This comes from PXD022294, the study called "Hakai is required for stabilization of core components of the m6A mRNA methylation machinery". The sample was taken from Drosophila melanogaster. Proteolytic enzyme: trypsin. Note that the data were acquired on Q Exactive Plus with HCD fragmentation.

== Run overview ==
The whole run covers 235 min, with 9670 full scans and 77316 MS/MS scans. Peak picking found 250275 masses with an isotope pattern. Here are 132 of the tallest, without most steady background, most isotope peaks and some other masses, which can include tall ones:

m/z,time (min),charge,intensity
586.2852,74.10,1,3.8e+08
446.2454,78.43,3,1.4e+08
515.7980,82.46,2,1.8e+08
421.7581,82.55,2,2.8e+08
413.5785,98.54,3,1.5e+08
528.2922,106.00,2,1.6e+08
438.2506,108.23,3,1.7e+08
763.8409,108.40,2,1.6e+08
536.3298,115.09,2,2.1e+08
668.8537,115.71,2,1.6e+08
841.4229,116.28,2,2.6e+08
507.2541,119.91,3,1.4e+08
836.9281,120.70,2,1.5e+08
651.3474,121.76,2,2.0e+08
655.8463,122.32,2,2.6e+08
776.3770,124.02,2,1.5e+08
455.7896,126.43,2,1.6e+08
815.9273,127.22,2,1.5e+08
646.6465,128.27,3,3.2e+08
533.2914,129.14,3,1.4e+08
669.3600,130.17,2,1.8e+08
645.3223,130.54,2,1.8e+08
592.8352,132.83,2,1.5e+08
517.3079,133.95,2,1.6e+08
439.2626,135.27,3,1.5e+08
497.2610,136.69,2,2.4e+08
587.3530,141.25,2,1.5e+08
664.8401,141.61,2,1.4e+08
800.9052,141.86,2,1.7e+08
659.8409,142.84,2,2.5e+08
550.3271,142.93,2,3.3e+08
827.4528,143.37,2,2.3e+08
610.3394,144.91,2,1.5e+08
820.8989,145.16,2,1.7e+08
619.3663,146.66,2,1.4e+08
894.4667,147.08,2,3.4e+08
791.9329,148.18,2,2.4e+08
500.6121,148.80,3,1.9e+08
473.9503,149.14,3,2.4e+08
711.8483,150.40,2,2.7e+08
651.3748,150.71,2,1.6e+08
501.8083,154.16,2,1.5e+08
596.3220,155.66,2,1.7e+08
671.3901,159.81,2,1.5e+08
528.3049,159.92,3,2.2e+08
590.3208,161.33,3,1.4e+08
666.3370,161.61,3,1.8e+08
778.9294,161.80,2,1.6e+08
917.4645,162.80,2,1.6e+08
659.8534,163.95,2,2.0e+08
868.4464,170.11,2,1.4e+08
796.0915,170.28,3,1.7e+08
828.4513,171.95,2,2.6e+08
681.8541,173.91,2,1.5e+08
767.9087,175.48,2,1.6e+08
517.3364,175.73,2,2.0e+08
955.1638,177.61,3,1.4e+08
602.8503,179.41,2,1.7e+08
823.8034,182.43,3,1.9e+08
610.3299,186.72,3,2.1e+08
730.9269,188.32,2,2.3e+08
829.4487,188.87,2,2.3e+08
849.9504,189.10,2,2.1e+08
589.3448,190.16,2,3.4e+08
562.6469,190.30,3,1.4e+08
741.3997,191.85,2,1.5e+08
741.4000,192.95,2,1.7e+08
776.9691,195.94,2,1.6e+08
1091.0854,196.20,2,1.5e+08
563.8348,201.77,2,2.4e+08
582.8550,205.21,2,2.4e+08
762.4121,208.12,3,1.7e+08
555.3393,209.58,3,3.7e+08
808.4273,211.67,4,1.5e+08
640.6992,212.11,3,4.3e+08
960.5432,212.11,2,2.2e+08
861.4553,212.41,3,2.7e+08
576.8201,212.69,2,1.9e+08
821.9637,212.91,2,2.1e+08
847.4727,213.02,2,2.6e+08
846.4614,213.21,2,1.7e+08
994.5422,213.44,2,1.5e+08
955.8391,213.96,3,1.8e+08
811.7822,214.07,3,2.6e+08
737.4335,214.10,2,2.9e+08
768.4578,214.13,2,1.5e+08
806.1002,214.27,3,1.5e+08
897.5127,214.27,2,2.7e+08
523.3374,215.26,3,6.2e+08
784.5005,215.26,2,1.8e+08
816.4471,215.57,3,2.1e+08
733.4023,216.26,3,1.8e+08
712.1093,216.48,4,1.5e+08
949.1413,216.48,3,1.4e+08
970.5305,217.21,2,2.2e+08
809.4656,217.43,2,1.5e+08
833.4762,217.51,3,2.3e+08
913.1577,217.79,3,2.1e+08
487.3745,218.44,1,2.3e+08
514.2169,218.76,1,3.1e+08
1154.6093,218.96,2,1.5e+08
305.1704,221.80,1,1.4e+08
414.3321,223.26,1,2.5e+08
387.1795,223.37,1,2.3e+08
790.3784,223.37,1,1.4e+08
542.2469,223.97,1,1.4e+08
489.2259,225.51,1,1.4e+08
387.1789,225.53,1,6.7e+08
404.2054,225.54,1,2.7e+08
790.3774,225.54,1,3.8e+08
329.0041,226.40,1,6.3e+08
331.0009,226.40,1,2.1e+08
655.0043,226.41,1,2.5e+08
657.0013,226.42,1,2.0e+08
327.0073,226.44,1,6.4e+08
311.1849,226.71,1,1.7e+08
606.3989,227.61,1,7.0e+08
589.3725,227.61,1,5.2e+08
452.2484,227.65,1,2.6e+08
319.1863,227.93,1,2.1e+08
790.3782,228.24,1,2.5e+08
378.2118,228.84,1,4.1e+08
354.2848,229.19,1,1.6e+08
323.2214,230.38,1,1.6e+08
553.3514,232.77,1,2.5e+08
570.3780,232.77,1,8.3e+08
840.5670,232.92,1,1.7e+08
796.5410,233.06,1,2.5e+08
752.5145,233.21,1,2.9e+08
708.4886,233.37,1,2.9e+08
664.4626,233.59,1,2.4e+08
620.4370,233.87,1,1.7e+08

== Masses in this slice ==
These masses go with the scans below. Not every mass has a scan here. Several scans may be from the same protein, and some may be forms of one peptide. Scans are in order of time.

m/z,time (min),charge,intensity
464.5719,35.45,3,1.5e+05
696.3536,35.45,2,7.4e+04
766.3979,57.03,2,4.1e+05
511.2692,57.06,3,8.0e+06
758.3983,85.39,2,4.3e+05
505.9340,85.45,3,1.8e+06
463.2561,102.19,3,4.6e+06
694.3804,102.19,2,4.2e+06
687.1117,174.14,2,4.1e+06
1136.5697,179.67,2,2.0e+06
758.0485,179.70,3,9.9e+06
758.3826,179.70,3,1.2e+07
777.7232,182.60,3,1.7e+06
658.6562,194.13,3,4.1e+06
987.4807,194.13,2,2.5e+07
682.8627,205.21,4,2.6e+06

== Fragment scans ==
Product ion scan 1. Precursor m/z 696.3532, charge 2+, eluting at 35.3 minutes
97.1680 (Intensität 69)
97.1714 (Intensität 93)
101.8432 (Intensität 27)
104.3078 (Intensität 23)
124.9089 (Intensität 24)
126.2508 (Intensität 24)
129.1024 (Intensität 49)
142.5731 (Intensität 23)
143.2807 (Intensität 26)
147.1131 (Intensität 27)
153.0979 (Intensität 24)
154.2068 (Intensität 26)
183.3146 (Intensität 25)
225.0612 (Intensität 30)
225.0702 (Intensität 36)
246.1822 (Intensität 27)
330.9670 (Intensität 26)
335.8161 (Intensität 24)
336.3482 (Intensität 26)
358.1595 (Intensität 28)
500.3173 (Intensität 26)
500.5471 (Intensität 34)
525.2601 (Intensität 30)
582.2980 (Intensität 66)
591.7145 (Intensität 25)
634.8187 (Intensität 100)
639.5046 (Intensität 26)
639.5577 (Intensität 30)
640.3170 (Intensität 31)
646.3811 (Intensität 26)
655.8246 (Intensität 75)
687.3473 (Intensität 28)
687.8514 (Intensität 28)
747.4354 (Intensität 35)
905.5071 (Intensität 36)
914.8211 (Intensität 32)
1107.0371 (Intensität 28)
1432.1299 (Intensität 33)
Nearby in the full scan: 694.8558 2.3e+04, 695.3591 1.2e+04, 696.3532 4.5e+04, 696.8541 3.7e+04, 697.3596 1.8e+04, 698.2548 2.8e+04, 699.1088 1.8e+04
Ion assignments: y1 +K (147.1131), y6 (646.3811), y7 +T (747.4354), y9 +SA (905.5071), y11^2 +EE (582.2980), b3 +IDE (358.1595), y1-18 (129.1024), precursor-18^2 (687.3473), precursor-17^2 (687.8514)
Matches: {"IDEESATKATAQK": "90%"}

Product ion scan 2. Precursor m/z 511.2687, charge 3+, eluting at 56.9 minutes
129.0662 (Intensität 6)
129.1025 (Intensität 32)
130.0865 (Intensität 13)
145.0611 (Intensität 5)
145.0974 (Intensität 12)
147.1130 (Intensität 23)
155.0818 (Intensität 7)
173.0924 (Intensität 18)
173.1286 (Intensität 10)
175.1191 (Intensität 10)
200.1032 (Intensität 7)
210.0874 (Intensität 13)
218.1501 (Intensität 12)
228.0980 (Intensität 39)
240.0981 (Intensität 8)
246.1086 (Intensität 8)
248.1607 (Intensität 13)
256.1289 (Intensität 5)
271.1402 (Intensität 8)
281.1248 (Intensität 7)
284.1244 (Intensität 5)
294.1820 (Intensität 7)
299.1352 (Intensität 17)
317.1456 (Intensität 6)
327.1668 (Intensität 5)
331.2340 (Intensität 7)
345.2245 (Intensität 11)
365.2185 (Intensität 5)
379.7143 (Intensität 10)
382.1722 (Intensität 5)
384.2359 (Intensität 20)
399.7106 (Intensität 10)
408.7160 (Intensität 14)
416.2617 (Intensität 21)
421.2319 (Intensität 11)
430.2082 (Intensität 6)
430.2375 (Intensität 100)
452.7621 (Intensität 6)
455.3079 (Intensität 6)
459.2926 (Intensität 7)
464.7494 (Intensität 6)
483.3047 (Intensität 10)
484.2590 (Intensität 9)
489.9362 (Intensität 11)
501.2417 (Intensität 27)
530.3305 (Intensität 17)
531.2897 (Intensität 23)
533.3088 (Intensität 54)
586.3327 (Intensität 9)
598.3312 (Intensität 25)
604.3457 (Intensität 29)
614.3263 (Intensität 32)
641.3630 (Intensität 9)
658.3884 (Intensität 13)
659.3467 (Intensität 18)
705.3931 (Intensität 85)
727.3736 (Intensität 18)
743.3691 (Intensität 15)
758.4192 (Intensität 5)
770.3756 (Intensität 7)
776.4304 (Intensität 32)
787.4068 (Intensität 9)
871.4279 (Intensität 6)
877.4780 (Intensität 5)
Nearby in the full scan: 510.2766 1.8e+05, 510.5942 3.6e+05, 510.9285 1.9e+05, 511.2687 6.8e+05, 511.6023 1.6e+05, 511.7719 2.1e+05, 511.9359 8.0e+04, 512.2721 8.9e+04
Ion assignments: y1 +K (147.1130), y2 +A (218.1501), y3 +L (331.2340), y4 +Q (459.2926), y5 +A (530.3305), y6 +Q (658.3884), b3 +RVQ (384.2359), b4 +V (483.3047), b5 +D (598.3312), b6 +E (727.3736), y1-18 (129.1025), y1-17 (130.0865), y6-17 (641.3630), a4 (455.3079), precursor-64^3 (489.9362)
Matches: {"RVQVDEM[+15.9949]QAQLAK": "99%"}

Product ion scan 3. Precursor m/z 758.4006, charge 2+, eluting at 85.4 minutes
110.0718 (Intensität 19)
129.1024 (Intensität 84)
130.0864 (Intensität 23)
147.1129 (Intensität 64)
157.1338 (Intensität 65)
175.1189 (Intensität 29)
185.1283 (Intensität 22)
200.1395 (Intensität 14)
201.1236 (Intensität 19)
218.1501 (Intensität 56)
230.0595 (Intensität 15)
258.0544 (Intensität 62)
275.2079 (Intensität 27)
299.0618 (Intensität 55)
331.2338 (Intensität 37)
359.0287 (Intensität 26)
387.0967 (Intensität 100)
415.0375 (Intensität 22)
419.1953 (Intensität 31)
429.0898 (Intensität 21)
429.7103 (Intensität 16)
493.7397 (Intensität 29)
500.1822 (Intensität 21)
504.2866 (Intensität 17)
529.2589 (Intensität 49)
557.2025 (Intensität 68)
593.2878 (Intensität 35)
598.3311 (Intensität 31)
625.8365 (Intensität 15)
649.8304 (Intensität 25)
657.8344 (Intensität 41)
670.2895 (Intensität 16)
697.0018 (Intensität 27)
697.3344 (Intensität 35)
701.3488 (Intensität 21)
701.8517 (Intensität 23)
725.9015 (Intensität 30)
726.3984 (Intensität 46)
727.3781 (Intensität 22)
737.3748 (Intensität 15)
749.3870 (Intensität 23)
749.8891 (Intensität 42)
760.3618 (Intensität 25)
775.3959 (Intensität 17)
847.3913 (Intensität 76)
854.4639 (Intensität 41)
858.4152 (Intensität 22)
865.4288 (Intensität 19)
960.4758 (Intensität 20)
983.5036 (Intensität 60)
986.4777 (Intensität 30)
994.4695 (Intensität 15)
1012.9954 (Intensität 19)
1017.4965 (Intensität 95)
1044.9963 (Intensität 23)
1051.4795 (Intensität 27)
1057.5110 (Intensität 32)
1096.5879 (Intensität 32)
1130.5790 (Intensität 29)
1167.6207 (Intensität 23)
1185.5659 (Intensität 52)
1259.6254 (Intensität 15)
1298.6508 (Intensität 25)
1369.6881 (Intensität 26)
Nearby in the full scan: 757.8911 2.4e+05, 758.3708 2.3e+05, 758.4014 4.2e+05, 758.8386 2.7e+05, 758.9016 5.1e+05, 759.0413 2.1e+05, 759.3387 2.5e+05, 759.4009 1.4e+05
Compared with scan 2, the neutral mass is about 16.00 Da lighter. Recurring here: scan 2's b5, b6, y1, y2 and y3.
Ion assignments: y1 +K (147.1129), y2 +A (218.1501), y3 +L (331.2338), b5 (598.3311), b6 +E (727.3781), b7 +M (858.4152), b7^2 (429.7103), b8 +Q (986.4777), b8^2 (493.7397), b9 +A (1057.5110), b9^2 (529.2589), b10 +Q (1185.5659), b10^2 (593.2878), b11 +L (1298.6508), b11^2 (649.8304), b12 +A (1369.6881), y1-18 (129.1024), y1-17 (130.0864), y2-18 (200.1395), y2-17 (201.1236), precursor-17^2 (749.8891)
Matches: {"RVQVDEMQAQLAK": "99%"}
Further peaks fit a co-eluting peptide: LSM[+15.9949]ALESESYIKK, 2+, precursor 757.89. Ions: y2 (275.2079), b4 (419.1953), y7 (854.4639), y8 (983.5036), y9 (1096.5879), y10 (1167.6207)

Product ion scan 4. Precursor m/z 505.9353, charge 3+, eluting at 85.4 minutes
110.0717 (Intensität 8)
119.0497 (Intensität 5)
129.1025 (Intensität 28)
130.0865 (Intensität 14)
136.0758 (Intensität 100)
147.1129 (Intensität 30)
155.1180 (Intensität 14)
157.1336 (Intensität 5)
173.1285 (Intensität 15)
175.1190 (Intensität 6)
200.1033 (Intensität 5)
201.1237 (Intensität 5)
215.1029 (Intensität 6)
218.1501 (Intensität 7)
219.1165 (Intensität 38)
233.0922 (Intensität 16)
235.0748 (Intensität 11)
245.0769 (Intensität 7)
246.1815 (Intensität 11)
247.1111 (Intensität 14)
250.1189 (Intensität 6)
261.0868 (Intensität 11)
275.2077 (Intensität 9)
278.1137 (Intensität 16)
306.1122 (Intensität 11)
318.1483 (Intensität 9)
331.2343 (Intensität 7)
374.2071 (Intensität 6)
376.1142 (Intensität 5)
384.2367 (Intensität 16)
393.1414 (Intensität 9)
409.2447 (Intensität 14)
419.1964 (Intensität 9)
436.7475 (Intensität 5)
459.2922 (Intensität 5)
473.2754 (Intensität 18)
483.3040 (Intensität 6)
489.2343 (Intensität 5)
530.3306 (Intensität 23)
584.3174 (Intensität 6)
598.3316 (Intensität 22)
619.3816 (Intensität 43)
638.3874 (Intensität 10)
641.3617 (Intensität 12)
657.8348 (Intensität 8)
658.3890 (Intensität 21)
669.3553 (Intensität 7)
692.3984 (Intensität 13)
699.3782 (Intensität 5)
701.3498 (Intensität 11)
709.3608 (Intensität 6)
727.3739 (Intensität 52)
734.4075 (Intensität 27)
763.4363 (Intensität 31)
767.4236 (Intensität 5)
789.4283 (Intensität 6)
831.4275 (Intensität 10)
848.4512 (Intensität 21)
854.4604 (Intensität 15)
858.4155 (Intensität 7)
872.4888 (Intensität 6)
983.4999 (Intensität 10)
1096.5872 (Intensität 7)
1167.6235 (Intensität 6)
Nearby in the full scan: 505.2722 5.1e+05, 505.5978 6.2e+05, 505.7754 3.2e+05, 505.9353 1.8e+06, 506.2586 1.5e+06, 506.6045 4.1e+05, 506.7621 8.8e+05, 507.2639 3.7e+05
Same neutral mass as scan 3, in a different charge state and at about the same time. Recurring here: that scan's b5, b6, b7, y1, y2 and y3.
Ion assignments: y1 +K (147.1129), y2 +A (218.1501), y3 +L (331.2343), y4 +Q (459.2922), y5 +A (530.3306), y6 +Q (658.3890), y7 +M (789.4283), b3 +RVQ (384.2367), b4 +V (483.3040), b5 +D (598.3316), b6 +E (727.3739), b7 +M (858.4155), y1-18 (129.1025), y1-17 (130.0865), y2-17 (201.1237), y6-17 (641.3617), b6-18 (709.3608), a6 (699.3782)
Matches: {"RVQVDEMQAQLAK": "99%"}
Further peaks fit a co-eluting peptide: LSM[+15.9949]ALESESYIKK, 3+, precursor 505.60. Ions: y2 (275.2077), b4 (419.1964), y5 (638.3874), y7 (854.4604), y8 (983.4999), y9 (1096.5872), y10 (1167.6235)

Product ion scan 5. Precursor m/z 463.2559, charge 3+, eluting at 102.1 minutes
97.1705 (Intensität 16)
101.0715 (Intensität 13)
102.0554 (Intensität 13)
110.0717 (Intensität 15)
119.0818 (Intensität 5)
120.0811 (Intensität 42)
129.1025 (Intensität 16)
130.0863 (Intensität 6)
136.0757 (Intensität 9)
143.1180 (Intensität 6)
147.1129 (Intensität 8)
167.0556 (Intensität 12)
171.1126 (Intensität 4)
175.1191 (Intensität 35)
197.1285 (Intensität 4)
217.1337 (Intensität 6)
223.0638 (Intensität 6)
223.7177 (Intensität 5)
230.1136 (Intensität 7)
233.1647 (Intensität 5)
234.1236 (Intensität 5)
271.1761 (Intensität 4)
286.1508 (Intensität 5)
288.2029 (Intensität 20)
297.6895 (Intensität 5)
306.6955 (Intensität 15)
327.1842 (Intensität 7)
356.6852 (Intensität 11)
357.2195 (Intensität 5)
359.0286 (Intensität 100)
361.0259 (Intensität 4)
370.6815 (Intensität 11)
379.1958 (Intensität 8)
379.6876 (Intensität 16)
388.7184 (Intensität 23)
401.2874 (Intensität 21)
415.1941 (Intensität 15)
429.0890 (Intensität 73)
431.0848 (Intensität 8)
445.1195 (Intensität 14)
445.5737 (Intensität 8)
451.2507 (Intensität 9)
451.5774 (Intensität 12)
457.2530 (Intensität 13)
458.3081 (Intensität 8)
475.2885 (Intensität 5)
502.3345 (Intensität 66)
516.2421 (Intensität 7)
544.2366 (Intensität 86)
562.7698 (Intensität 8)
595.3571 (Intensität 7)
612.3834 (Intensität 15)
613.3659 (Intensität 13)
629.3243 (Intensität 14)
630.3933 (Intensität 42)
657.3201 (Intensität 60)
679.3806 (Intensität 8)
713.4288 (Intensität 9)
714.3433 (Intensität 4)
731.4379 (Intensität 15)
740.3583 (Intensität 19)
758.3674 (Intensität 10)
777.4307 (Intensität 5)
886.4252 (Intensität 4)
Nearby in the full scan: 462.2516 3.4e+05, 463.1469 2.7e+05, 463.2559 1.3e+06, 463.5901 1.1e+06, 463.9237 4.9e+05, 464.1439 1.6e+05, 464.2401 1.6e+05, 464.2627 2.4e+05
Ion assignments: y1 +R (175.1191), y2 +L (288.2029), y3 +L (401.2874), y4 +T (502.3345), y5 +Q (630.3933), y6 +T (731.4379), b2 +RE (286.1508), b3 +E (415.1941), b4 +E (544.2366), b5 +L (657.3201), b6 +T (758.3674), b6^2 (379.6876), b7 +Q (886.4252), y2-17 (271.1761), y5-18 (612.3834), y5-17 (613.3659), y5-18^2 (306.6955), y6-18 (713.4288), y6-18^2 (357.2195), b6-18 (740.3583), b6-18^2 (370.6815), a4 (516.2421), a5 (629.3243), precursor-18^3 (457.2530), int TQ (230.1136), immonium Q (101.0715), immonium E (102.0554)
Matches: {"REEELTQTLLR": "99%"}

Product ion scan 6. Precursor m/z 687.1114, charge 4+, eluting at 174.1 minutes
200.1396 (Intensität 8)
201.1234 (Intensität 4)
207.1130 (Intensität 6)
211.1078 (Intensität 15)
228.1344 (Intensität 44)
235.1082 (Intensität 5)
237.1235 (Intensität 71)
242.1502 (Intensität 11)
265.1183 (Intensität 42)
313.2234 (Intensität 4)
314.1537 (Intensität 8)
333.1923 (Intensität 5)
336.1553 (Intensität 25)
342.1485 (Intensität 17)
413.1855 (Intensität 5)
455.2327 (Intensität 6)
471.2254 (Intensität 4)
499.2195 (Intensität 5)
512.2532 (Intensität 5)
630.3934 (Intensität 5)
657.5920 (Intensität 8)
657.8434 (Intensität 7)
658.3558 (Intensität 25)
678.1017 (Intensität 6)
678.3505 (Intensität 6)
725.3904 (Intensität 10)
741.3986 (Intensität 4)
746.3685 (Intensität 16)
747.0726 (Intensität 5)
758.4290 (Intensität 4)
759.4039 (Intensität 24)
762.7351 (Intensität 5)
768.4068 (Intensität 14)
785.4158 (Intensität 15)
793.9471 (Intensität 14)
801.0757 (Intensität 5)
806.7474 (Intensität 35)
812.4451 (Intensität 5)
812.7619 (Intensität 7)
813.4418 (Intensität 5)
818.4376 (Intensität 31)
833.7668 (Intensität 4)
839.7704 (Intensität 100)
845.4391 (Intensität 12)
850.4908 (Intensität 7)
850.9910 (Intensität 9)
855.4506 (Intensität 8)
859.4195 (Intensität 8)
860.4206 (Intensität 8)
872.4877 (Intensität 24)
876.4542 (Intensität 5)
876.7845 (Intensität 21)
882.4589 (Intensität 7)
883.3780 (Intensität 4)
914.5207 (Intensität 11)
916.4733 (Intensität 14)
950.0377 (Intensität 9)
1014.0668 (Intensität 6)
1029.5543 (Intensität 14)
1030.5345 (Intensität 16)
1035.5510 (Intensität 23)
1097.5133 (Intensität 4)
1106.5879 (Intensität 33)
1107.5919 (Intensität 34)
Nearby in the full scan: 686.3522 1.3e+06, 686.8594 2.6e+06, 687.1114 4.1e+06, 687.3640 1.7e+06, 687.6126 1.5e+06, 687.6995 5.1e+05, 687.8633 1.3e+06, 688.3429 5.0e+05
Ion assignments: y5 (630.3934), y12^2 (758.4290), y13^2 +A (793.9471), y14^2 +L (850.4908), y15^2 +Q (914.5207), y16^2 +A (950.0377), y17^2 +Q (1014.0668), y18^3 +M[+15.9949] (725.3904), y19^3 +E (768.4068), y20^3 +D (806.7474), y21^3 +V (839.7704), y22^3 +Q (882.4589), b2 +VQ (228.1344), b2-17 (211.1078), a2 (200.1396), int LAK (313.2234), y14^2 iso1 (850.9910)
Matches: {"VQVDEM[+15.9949]QAQLAKREEELTQTLLR with an M+1 precursor": "99%"}

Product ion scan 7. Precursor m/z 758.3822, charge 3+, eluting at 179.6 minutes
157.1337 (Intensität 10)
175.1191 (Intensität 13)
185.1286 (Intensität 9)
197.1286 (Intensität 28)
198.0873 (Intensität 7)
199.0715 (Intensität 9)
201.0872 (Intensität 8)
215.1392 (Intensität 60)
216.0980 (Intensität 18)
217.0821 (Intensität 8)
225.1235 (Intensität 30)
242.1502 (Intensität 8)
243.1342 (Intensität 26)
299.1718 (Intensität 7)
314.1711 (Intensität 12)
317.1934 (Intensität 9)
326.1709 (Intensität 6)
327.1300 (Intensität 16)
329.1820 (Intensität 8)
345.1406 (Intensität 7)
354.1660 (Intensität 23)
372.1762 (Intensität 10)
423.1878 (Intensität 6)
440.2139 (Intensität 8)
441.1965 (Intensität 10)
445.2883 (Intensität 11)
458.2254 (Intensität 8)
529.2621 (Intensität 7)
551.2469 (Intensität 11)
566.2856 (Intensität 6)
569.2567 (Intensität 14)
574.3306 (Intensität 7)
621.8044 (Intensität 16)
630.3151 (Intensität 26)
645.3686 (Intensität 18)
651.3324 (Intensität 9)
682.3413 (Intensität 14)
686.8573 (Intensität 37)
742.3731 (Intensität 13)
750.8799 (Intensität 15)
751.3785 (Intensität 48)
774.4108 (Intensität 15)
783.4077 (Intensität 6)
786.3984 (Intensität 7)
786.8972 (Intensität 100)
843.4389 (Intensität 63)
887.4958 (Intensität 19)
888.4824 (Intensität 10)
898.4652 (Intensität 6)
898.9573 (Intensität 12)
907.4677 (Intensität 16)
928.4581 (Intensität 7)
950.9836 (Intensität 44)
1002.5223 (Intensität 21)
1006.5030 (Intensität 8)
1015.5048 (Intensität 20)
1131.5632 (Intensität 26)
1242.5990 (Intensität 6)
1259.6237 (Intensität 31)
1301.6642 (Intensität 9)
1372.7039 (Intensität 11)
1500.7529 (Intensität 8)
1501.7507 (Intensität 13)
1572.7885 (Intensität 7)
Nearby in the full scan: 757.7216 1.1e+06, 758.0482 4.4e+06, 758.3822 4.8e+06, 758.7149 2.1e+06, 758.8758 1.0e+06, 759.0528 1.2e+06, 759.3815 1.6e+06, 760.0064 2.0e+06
Ion assignments: y1 +R (175.1191), y3 +AA (317.1934), y4 +K (445.2883), y5 +E (574.3306), y6 +A (645.3686), y7 +E (774.4108), y8 +L (887.4958), y9 +D (1002.5223), y10 +E (1131.5632), y10^2 (566.2856), y11 +Q (1259.6237), y11^2 (630.3151), y12 +I (1372.7039), y12^2 (686.8573), y13 +E (1501.7507), y13^2 (751.3785), y14 +A (1572.7885), y14^2 (786.8972), y15^2 +L (843.4389), y16^2 +Q (907.4677), y17^2 +S (950.9836), y18^2 +E (1015.5048), b2 +EL (243.1342), b3 +E (372.1762), y11-17 (1242.5990), y11-17^2 (621.8044), y13-18^2 (742.3731), y16-18^2 (898.4652), y16-17^2 (898.9573), y18-18^2 (1006.5030), b2-18 (225.1235), b3-18 (354.1660), b4-18 (441.1965), b5-18 (569.2567), b6-18 (682.3413), a2 (215.1392), int LA-28 (157.1337), int LA (185.1286), int SQ-18 (198.0873), int ES-18 (199.0715), int AE (201.0872), int SQ (216.0980), int ES (217.0821), int QL (242.1502), int LAE (314.1711), int ESQ-18 (327.1300), int SQL (329.1820), int ESQ (345.1406), int LESQ (458.2254)
Matches: {"ELESQLAEIQEDLEAEKAAR with an M+1 precursor": "99%"}

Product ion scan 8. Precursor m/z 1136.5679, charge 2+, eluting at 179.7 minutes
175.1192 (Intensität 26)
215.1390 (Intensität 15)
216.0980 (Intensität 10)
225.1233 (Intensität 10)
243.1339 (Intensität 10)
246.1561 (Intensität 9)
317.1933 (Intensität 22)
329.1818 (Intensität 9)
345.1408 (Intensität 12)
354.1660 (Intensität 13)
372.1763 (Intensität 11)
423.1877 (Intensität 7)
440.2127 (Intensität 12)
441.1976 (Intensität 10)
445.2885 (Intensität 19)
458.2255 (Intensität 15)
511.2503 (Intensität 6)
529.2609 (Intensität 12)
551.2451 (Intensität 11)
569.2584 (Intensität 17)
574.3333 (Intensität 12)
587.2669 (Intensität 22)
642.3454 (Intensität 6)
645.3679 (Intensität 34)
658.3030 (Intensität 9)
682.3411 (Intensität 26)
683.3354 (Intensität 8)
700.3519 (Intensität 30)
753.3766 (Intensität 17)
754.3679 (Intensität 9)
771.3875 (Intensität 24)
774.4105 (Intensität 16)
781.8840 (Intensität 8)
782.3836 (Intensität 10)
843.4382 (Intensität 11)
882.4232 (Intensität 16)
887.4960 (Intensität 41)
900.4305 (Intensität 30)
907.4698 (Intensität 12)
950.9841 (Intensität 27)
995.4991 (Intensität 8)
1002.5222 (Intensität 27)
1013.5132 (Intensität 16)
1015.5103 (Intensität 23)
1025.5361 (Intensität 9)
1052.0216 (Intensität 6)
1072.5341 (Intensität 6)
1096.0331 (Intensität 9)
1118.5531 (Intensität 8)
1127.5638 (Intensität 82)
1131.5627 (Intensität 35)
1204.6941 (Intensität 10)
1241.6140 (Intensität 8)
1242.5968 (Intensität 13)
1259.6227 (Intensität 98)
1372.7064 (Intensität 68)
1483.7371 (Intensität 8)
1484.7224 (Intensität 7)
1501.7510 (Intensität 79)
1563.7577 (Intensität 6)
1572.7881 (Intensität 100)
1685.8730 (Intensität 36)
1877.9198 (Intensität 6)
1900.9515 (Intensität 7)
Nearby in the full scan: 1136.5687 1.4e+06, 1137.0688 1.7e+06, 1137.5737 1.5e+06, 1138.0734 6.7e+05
Ion assignments: y1 +R (175.1192), y2 +A (246.1561), y3 +A (317.1933), y4 +K (445.2885), y5 +E (574.3333), y6 +A (645.3679), y7 +E (774.4105), y8 +L (887.4960), y9 +D (1002.5222), y10 +E (1131.5627), y11 +Q (1259.6227), y12 +I (1372.7064), y13 +E (1501.7510), y14 +A (1572.7881), y15 +L (1685.8730), y15^2 (843.4382), y16^2 +Q (907.4698), y17 +S (1900.9515), y17^2 (950.9841), y18^2 +E (1015.5103), b2 +EL (243.1339), b3 +E (372.1763), b5 +SQ (587.2669), b6 +L (700.3519), b7 +A (771.3875), b8 +E (900.4305), b9 +I (1013.5132), y11-18 (1241.6140), y11-17 (1242.5968), y13-18 (1483.7371), y13-17 (1484.7224), b2-18 (225.1233), b3-18 (354.1660), b4-18 (441.1976), b5-18 (569.2584), b6-18 (682.3411), b7-18 (753.3766), b7-17 (754.3679), b8-18 (882.4232), b9-18 (995.4991), a2 (215.1390), precursor-18^2 (1127.5638), int SQ (216.0980), int SQL (329.1818), int ESQ (345.1408), int LESQ (458.2255)
Matches: {"ELESQLAEIQEDLEAEKAAR": "99%"}

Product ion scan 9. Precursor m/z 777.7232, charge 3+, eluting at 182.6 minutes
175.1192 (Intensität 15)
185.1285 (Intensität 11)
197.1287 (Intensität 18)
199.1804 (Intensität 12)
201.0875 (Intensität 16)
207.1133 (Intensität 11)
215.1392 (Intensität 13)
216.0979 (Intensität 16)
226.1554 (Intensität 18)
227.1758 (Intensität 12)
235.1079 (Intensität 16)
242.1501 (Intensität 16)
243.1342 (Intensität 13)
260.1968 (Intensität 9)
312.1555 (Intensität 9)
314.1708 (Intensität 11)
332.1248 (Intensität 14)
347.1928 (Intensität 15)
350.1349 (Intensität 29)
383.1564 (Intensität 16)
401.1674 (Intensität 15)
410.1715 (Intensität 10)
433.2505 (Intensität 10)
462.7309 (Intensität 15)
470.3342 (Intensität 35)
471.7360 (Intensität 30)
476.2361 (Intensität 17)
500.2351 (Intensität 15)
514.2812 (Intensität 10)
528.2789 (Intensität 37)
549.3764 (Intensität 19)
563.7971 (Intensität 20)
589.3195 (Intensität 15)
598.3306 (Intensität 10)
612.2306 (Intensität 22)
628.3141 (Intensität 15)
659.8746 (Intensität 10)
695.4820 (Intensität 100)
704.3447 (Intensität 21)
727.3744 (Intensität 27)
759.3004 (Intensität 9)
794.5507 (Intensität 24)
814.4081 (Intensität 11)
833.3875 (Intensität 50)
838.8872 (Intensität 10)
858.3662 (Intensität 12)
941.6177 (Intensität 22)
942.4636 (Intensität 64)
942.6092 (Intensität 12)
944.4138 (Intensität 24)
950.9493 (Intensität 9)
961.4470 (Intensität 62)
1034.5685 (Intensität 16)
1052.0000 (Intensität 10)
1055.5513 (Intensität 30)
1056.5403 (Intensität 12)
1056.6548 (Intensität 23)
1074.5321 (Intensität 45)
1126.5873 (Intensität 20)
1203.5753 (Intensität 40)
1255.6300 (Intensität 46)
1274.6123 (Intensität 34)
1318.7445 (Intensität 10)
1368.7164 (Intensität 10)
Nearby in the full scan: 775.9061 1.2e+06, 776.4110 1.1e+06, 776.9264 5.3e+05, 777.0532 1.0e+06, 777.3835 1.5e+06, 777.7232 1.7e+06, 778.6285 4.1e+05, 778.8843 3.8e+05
Ion assignments: y3 +AEK (347.1928), y4 +E (476.2361), y5 +L (589.3195), y6 +D (704.3447), y7 +E (833.3875), y8 +Q (961.4470), y9 +I (1074.5321), y10 +E (1203.5753), y11 +A (1274.6123), b5 (598.3306), b6 +E (727.3744), b7 +S (814.4081), b8 +Q (942.4636), b8^2 (471.7360), b9 +L (1055.5513), b9^2 (528.2789), b10 +A (1126.5873), b10^2 (563.7971), b11 +E (1255.6300), b11^2 (628.3141), b12 +I (1368.7164), y8-17 (944.4138), b8-18^2 (462.7309), int LA (185.1285), int AE (201.0875), int EL-28 (215.1392), int SQ (216.0979), int QL (242.1501), int EL (243.1342), int LAE (314.1708), int EIQE (500.2351)
Matches: {"AQRELESQLAEIQEDLEAEK with an M+2 precursor": "99%"}

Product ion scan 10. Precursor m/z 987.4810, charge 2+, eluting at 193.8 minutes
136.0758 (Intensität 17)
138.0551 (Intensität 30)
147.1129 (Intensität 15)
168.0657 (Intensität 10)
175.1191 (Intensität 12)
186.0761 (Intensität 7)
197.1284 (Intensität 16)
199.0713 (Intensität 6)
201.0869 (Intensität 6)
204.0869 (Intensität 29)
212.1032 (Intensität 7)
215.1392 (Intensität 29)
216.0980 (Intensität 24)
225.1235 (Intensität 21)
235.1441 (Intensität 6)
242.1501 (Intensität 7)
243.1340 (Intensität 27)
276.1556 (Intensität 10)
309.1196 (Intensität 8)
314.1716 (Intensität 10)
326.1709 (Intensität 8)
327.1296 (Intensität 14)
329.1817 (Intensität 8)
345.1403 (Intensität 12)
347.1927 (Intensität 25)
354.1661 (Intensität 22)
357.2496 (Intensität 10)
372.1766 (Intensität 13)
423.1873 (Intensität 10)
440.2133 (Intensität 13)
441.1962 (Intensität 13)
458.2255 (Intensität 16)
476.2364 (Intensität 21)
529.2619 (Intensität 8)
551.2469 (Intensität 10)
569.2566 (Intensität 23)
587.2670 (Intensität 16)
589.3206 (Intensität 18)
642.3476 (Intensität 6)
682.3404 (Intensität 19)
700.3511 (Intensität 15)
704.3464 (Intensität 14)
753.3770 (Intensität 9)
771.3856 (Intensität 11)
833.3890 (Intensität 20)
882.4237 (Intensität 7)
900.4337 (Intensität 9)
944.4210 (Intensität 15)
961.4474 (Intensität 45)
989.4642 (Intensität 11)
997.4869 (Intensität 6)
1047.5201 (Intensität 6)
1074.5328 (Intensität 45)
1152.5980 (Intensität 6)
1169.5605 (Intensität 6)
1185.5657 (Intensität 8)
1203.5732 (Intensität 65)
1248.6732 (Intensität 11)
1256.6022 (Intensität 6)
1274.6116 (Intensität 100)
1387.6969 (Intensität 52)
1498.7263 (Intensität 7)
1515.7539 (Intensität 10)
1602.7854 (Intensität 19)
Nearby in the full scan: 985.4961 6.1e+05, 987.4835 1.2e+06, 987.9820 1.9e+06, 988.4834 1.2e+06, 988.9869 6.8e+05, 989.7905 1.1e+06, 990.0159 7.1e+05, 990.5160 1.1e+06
Relative to scan 8, this peptide measures about 298.17 Da lighter. Recurring here: that scan's b2, b3, b5, b6, b7 and b8. Shifted by that mass: scan 8's y4 to 147.1129 (y1 here), y5 to 276.1556 (y2 here), y6 to 347.1927 (y3 here), y7 to 476.2364 (y4 here), y8 to 589.3206 (y5 here).
Ion assignments: y1 +K (147.1129), y2 +E (276.1556), y3 +A (347.1927), y4 +E (476.2364), y5 +L (589.3206), y6 +D (704.3464), y7 +E (833.3890), y8 +Q (961.4474), y9 +I (1074.5328), y10 +E (1203.5732), y11 +A (1274.6116), y12 +L (1387.6969), y13 +Q (1515.7539), y14 +S (1602.7854), b2 +EL (243.1340), b3 +E (372.1766), b5 +SQ (587.2670), b6 +L (700.3511), b7 +A (771.3856), b8 +E (900.4337), b13 (1498.7263), y3-18 (329.1817), y4-18 (458.2255), y8-17 (944.4210), y9-17^2 (529.2619), y10-18 (1185.5657), y11-18 (1256.6022), b2-18 (225.1235), b3-18 (354.1661), b4-18 (441.1962), b5-18 (569.2566), b6-18 (682.3404), b7-18 (753.3770), b8-18 (882.4237), a2 (215.1392), int AE (201.0869), int SQ (216.0980), int QL (242.1501), int LAE (314.1716), int ESQ-18 (327.1296), int ESQ (345.1403)
Matches: {"ELESQLAEIQEDLEAEK": "99%"}

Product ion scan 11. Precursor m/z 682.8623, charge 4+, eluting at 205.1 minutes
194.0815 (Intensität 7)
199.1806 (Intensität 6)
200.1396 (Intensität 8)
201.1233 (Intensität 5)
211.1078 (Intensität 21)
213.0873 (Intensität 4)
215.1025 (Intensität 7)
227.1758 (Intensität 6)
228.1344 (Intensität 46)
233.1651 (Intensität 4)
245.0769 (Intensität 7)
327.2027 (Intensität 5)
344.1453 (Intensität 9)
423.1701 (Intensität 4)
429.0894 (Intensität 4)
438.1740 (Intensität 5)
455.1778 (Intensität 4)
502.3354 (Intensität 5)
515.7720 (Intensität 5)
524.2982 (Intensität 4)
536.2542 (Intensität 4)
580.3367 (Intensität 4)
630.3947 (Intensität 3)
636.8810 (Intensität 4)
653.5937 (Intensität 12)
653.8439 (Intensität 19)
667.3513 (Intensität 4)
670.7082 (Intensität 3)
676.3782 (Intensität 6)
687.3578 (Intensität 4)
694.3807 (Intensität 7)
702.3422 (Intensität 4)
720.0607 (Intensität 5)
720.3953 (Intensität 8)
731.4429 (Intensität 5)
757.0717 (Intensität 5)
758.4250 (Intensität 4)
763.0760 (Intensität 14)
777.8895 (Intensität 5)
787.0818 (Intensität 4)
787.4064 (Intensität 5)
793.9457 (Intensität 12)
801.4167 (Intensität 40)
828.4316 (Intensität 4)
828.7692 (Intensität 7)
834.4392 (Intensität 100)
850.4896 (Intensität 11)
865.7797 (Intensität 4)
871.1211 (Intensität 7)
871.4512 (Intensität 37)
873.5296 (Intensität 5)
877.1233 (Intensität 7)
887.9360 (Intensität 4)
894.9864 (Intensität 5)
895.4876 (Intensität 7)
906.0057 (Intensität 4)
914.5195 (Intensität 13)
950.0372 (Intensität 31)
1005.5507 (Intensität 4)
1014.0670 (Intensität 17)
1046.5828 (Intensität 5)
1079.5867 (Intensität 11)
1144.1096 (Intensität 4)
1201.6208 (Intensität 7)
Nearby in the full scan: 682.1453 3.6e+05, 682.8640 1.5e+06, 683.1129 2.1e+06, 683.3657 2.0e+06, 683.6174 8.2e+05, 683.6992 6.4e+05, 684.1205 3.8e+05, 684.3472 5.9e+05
Relative to scan 5, the neutral mass is about 1340.67 Da heavier. Recurring here: scan 5's y4, y5 and y6.
Ion assignments: y4 (502.3354), y5 +Q (630.3947), y6 +T (731.4429), y11^2 (694.3807), y12^2 +K (758.4250), y13^2 +A (793.9457), y14^2 +L (850.4896), y15^2 +Q (914.5195), y16^2 +A (950.0372), y17^2 +Q (1014.0670), y17^3 (676.3782), y18^2 +M (1079.5867), y18^3 (720.0607), y19^2 +E (1144.1096), y19^3 (763.0760), y20^2 +D (1201.6208), y20^3 (801.4167), y21^3 +V (834.4392), y22^3 +Q (877.1233), b2 +VQ (228.1344), b3 +V (327.2027), y15-17^2 (906.0057), y17-17^2 (1005.5507), b2-17 (211.1078), a2 (200.1396), int LL-28 (199.1806), int VD (215.1025), int LL (227.1758), int DE (245.0769), int VDE (344.1453), y18^3 iso1 (720.3953)
Matches: {"VQVDEMQAQLAKREEELTQTLLR": "99%"}

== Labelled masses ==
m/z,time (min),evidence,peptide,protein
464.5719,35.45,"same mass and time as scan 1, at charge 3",IDEESATKATAQK,zip
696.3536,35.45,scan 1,IDEESATKATAQK,zip
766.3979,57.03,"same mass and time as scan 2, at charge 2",RVQVDEM[+15.9949]QAQLAK,zip
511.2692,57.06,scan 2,RVQVDEM[+15.9949]QAQLAK,zip
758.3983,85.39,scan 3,RVQVDEMQAQLAK,zip
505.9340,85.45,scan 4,RVQVDEMQAQLAK,zip
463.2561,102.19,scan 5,REEELTQTLLR,zip
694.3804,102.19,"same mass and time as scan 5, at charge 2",REEELTQTLLR,zip
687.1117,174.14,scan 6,VQVDEM[+15.9949]QAQLAKREEELTQTLLR with an M+1 precursor,zip
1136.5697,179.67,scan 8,ELESQLAEIQEDLEAEKAAR,zip
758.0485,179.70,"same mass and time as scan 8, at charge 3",ELESQLAEIQEDLEAEKAAR,zip
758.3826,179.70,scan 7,ELESQLAEIQEDLEAEKAAR with an M+1 precursor,zip
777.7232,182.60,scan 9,AQRELESQLAEIQEDLEAEK with an M+2 precursor,zip
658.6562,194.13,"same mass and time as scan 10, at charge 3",ELESQLAEIQEDLEAEK,zip
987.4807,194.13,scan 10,ELESQLAEIQEDLEAEK,zip
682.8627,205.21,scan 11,VQVDEMQAQLAKREEELTQTLLR,zip

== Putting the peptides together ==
- Scans 1, 2, 3, 4, 5, 6, 7, 8, 9, 10 and 11: 7 peptides of Myosin heavy chain, non-muscle (zip, Q99323). These scans cover residues 1159-1218 of its 2057 residues.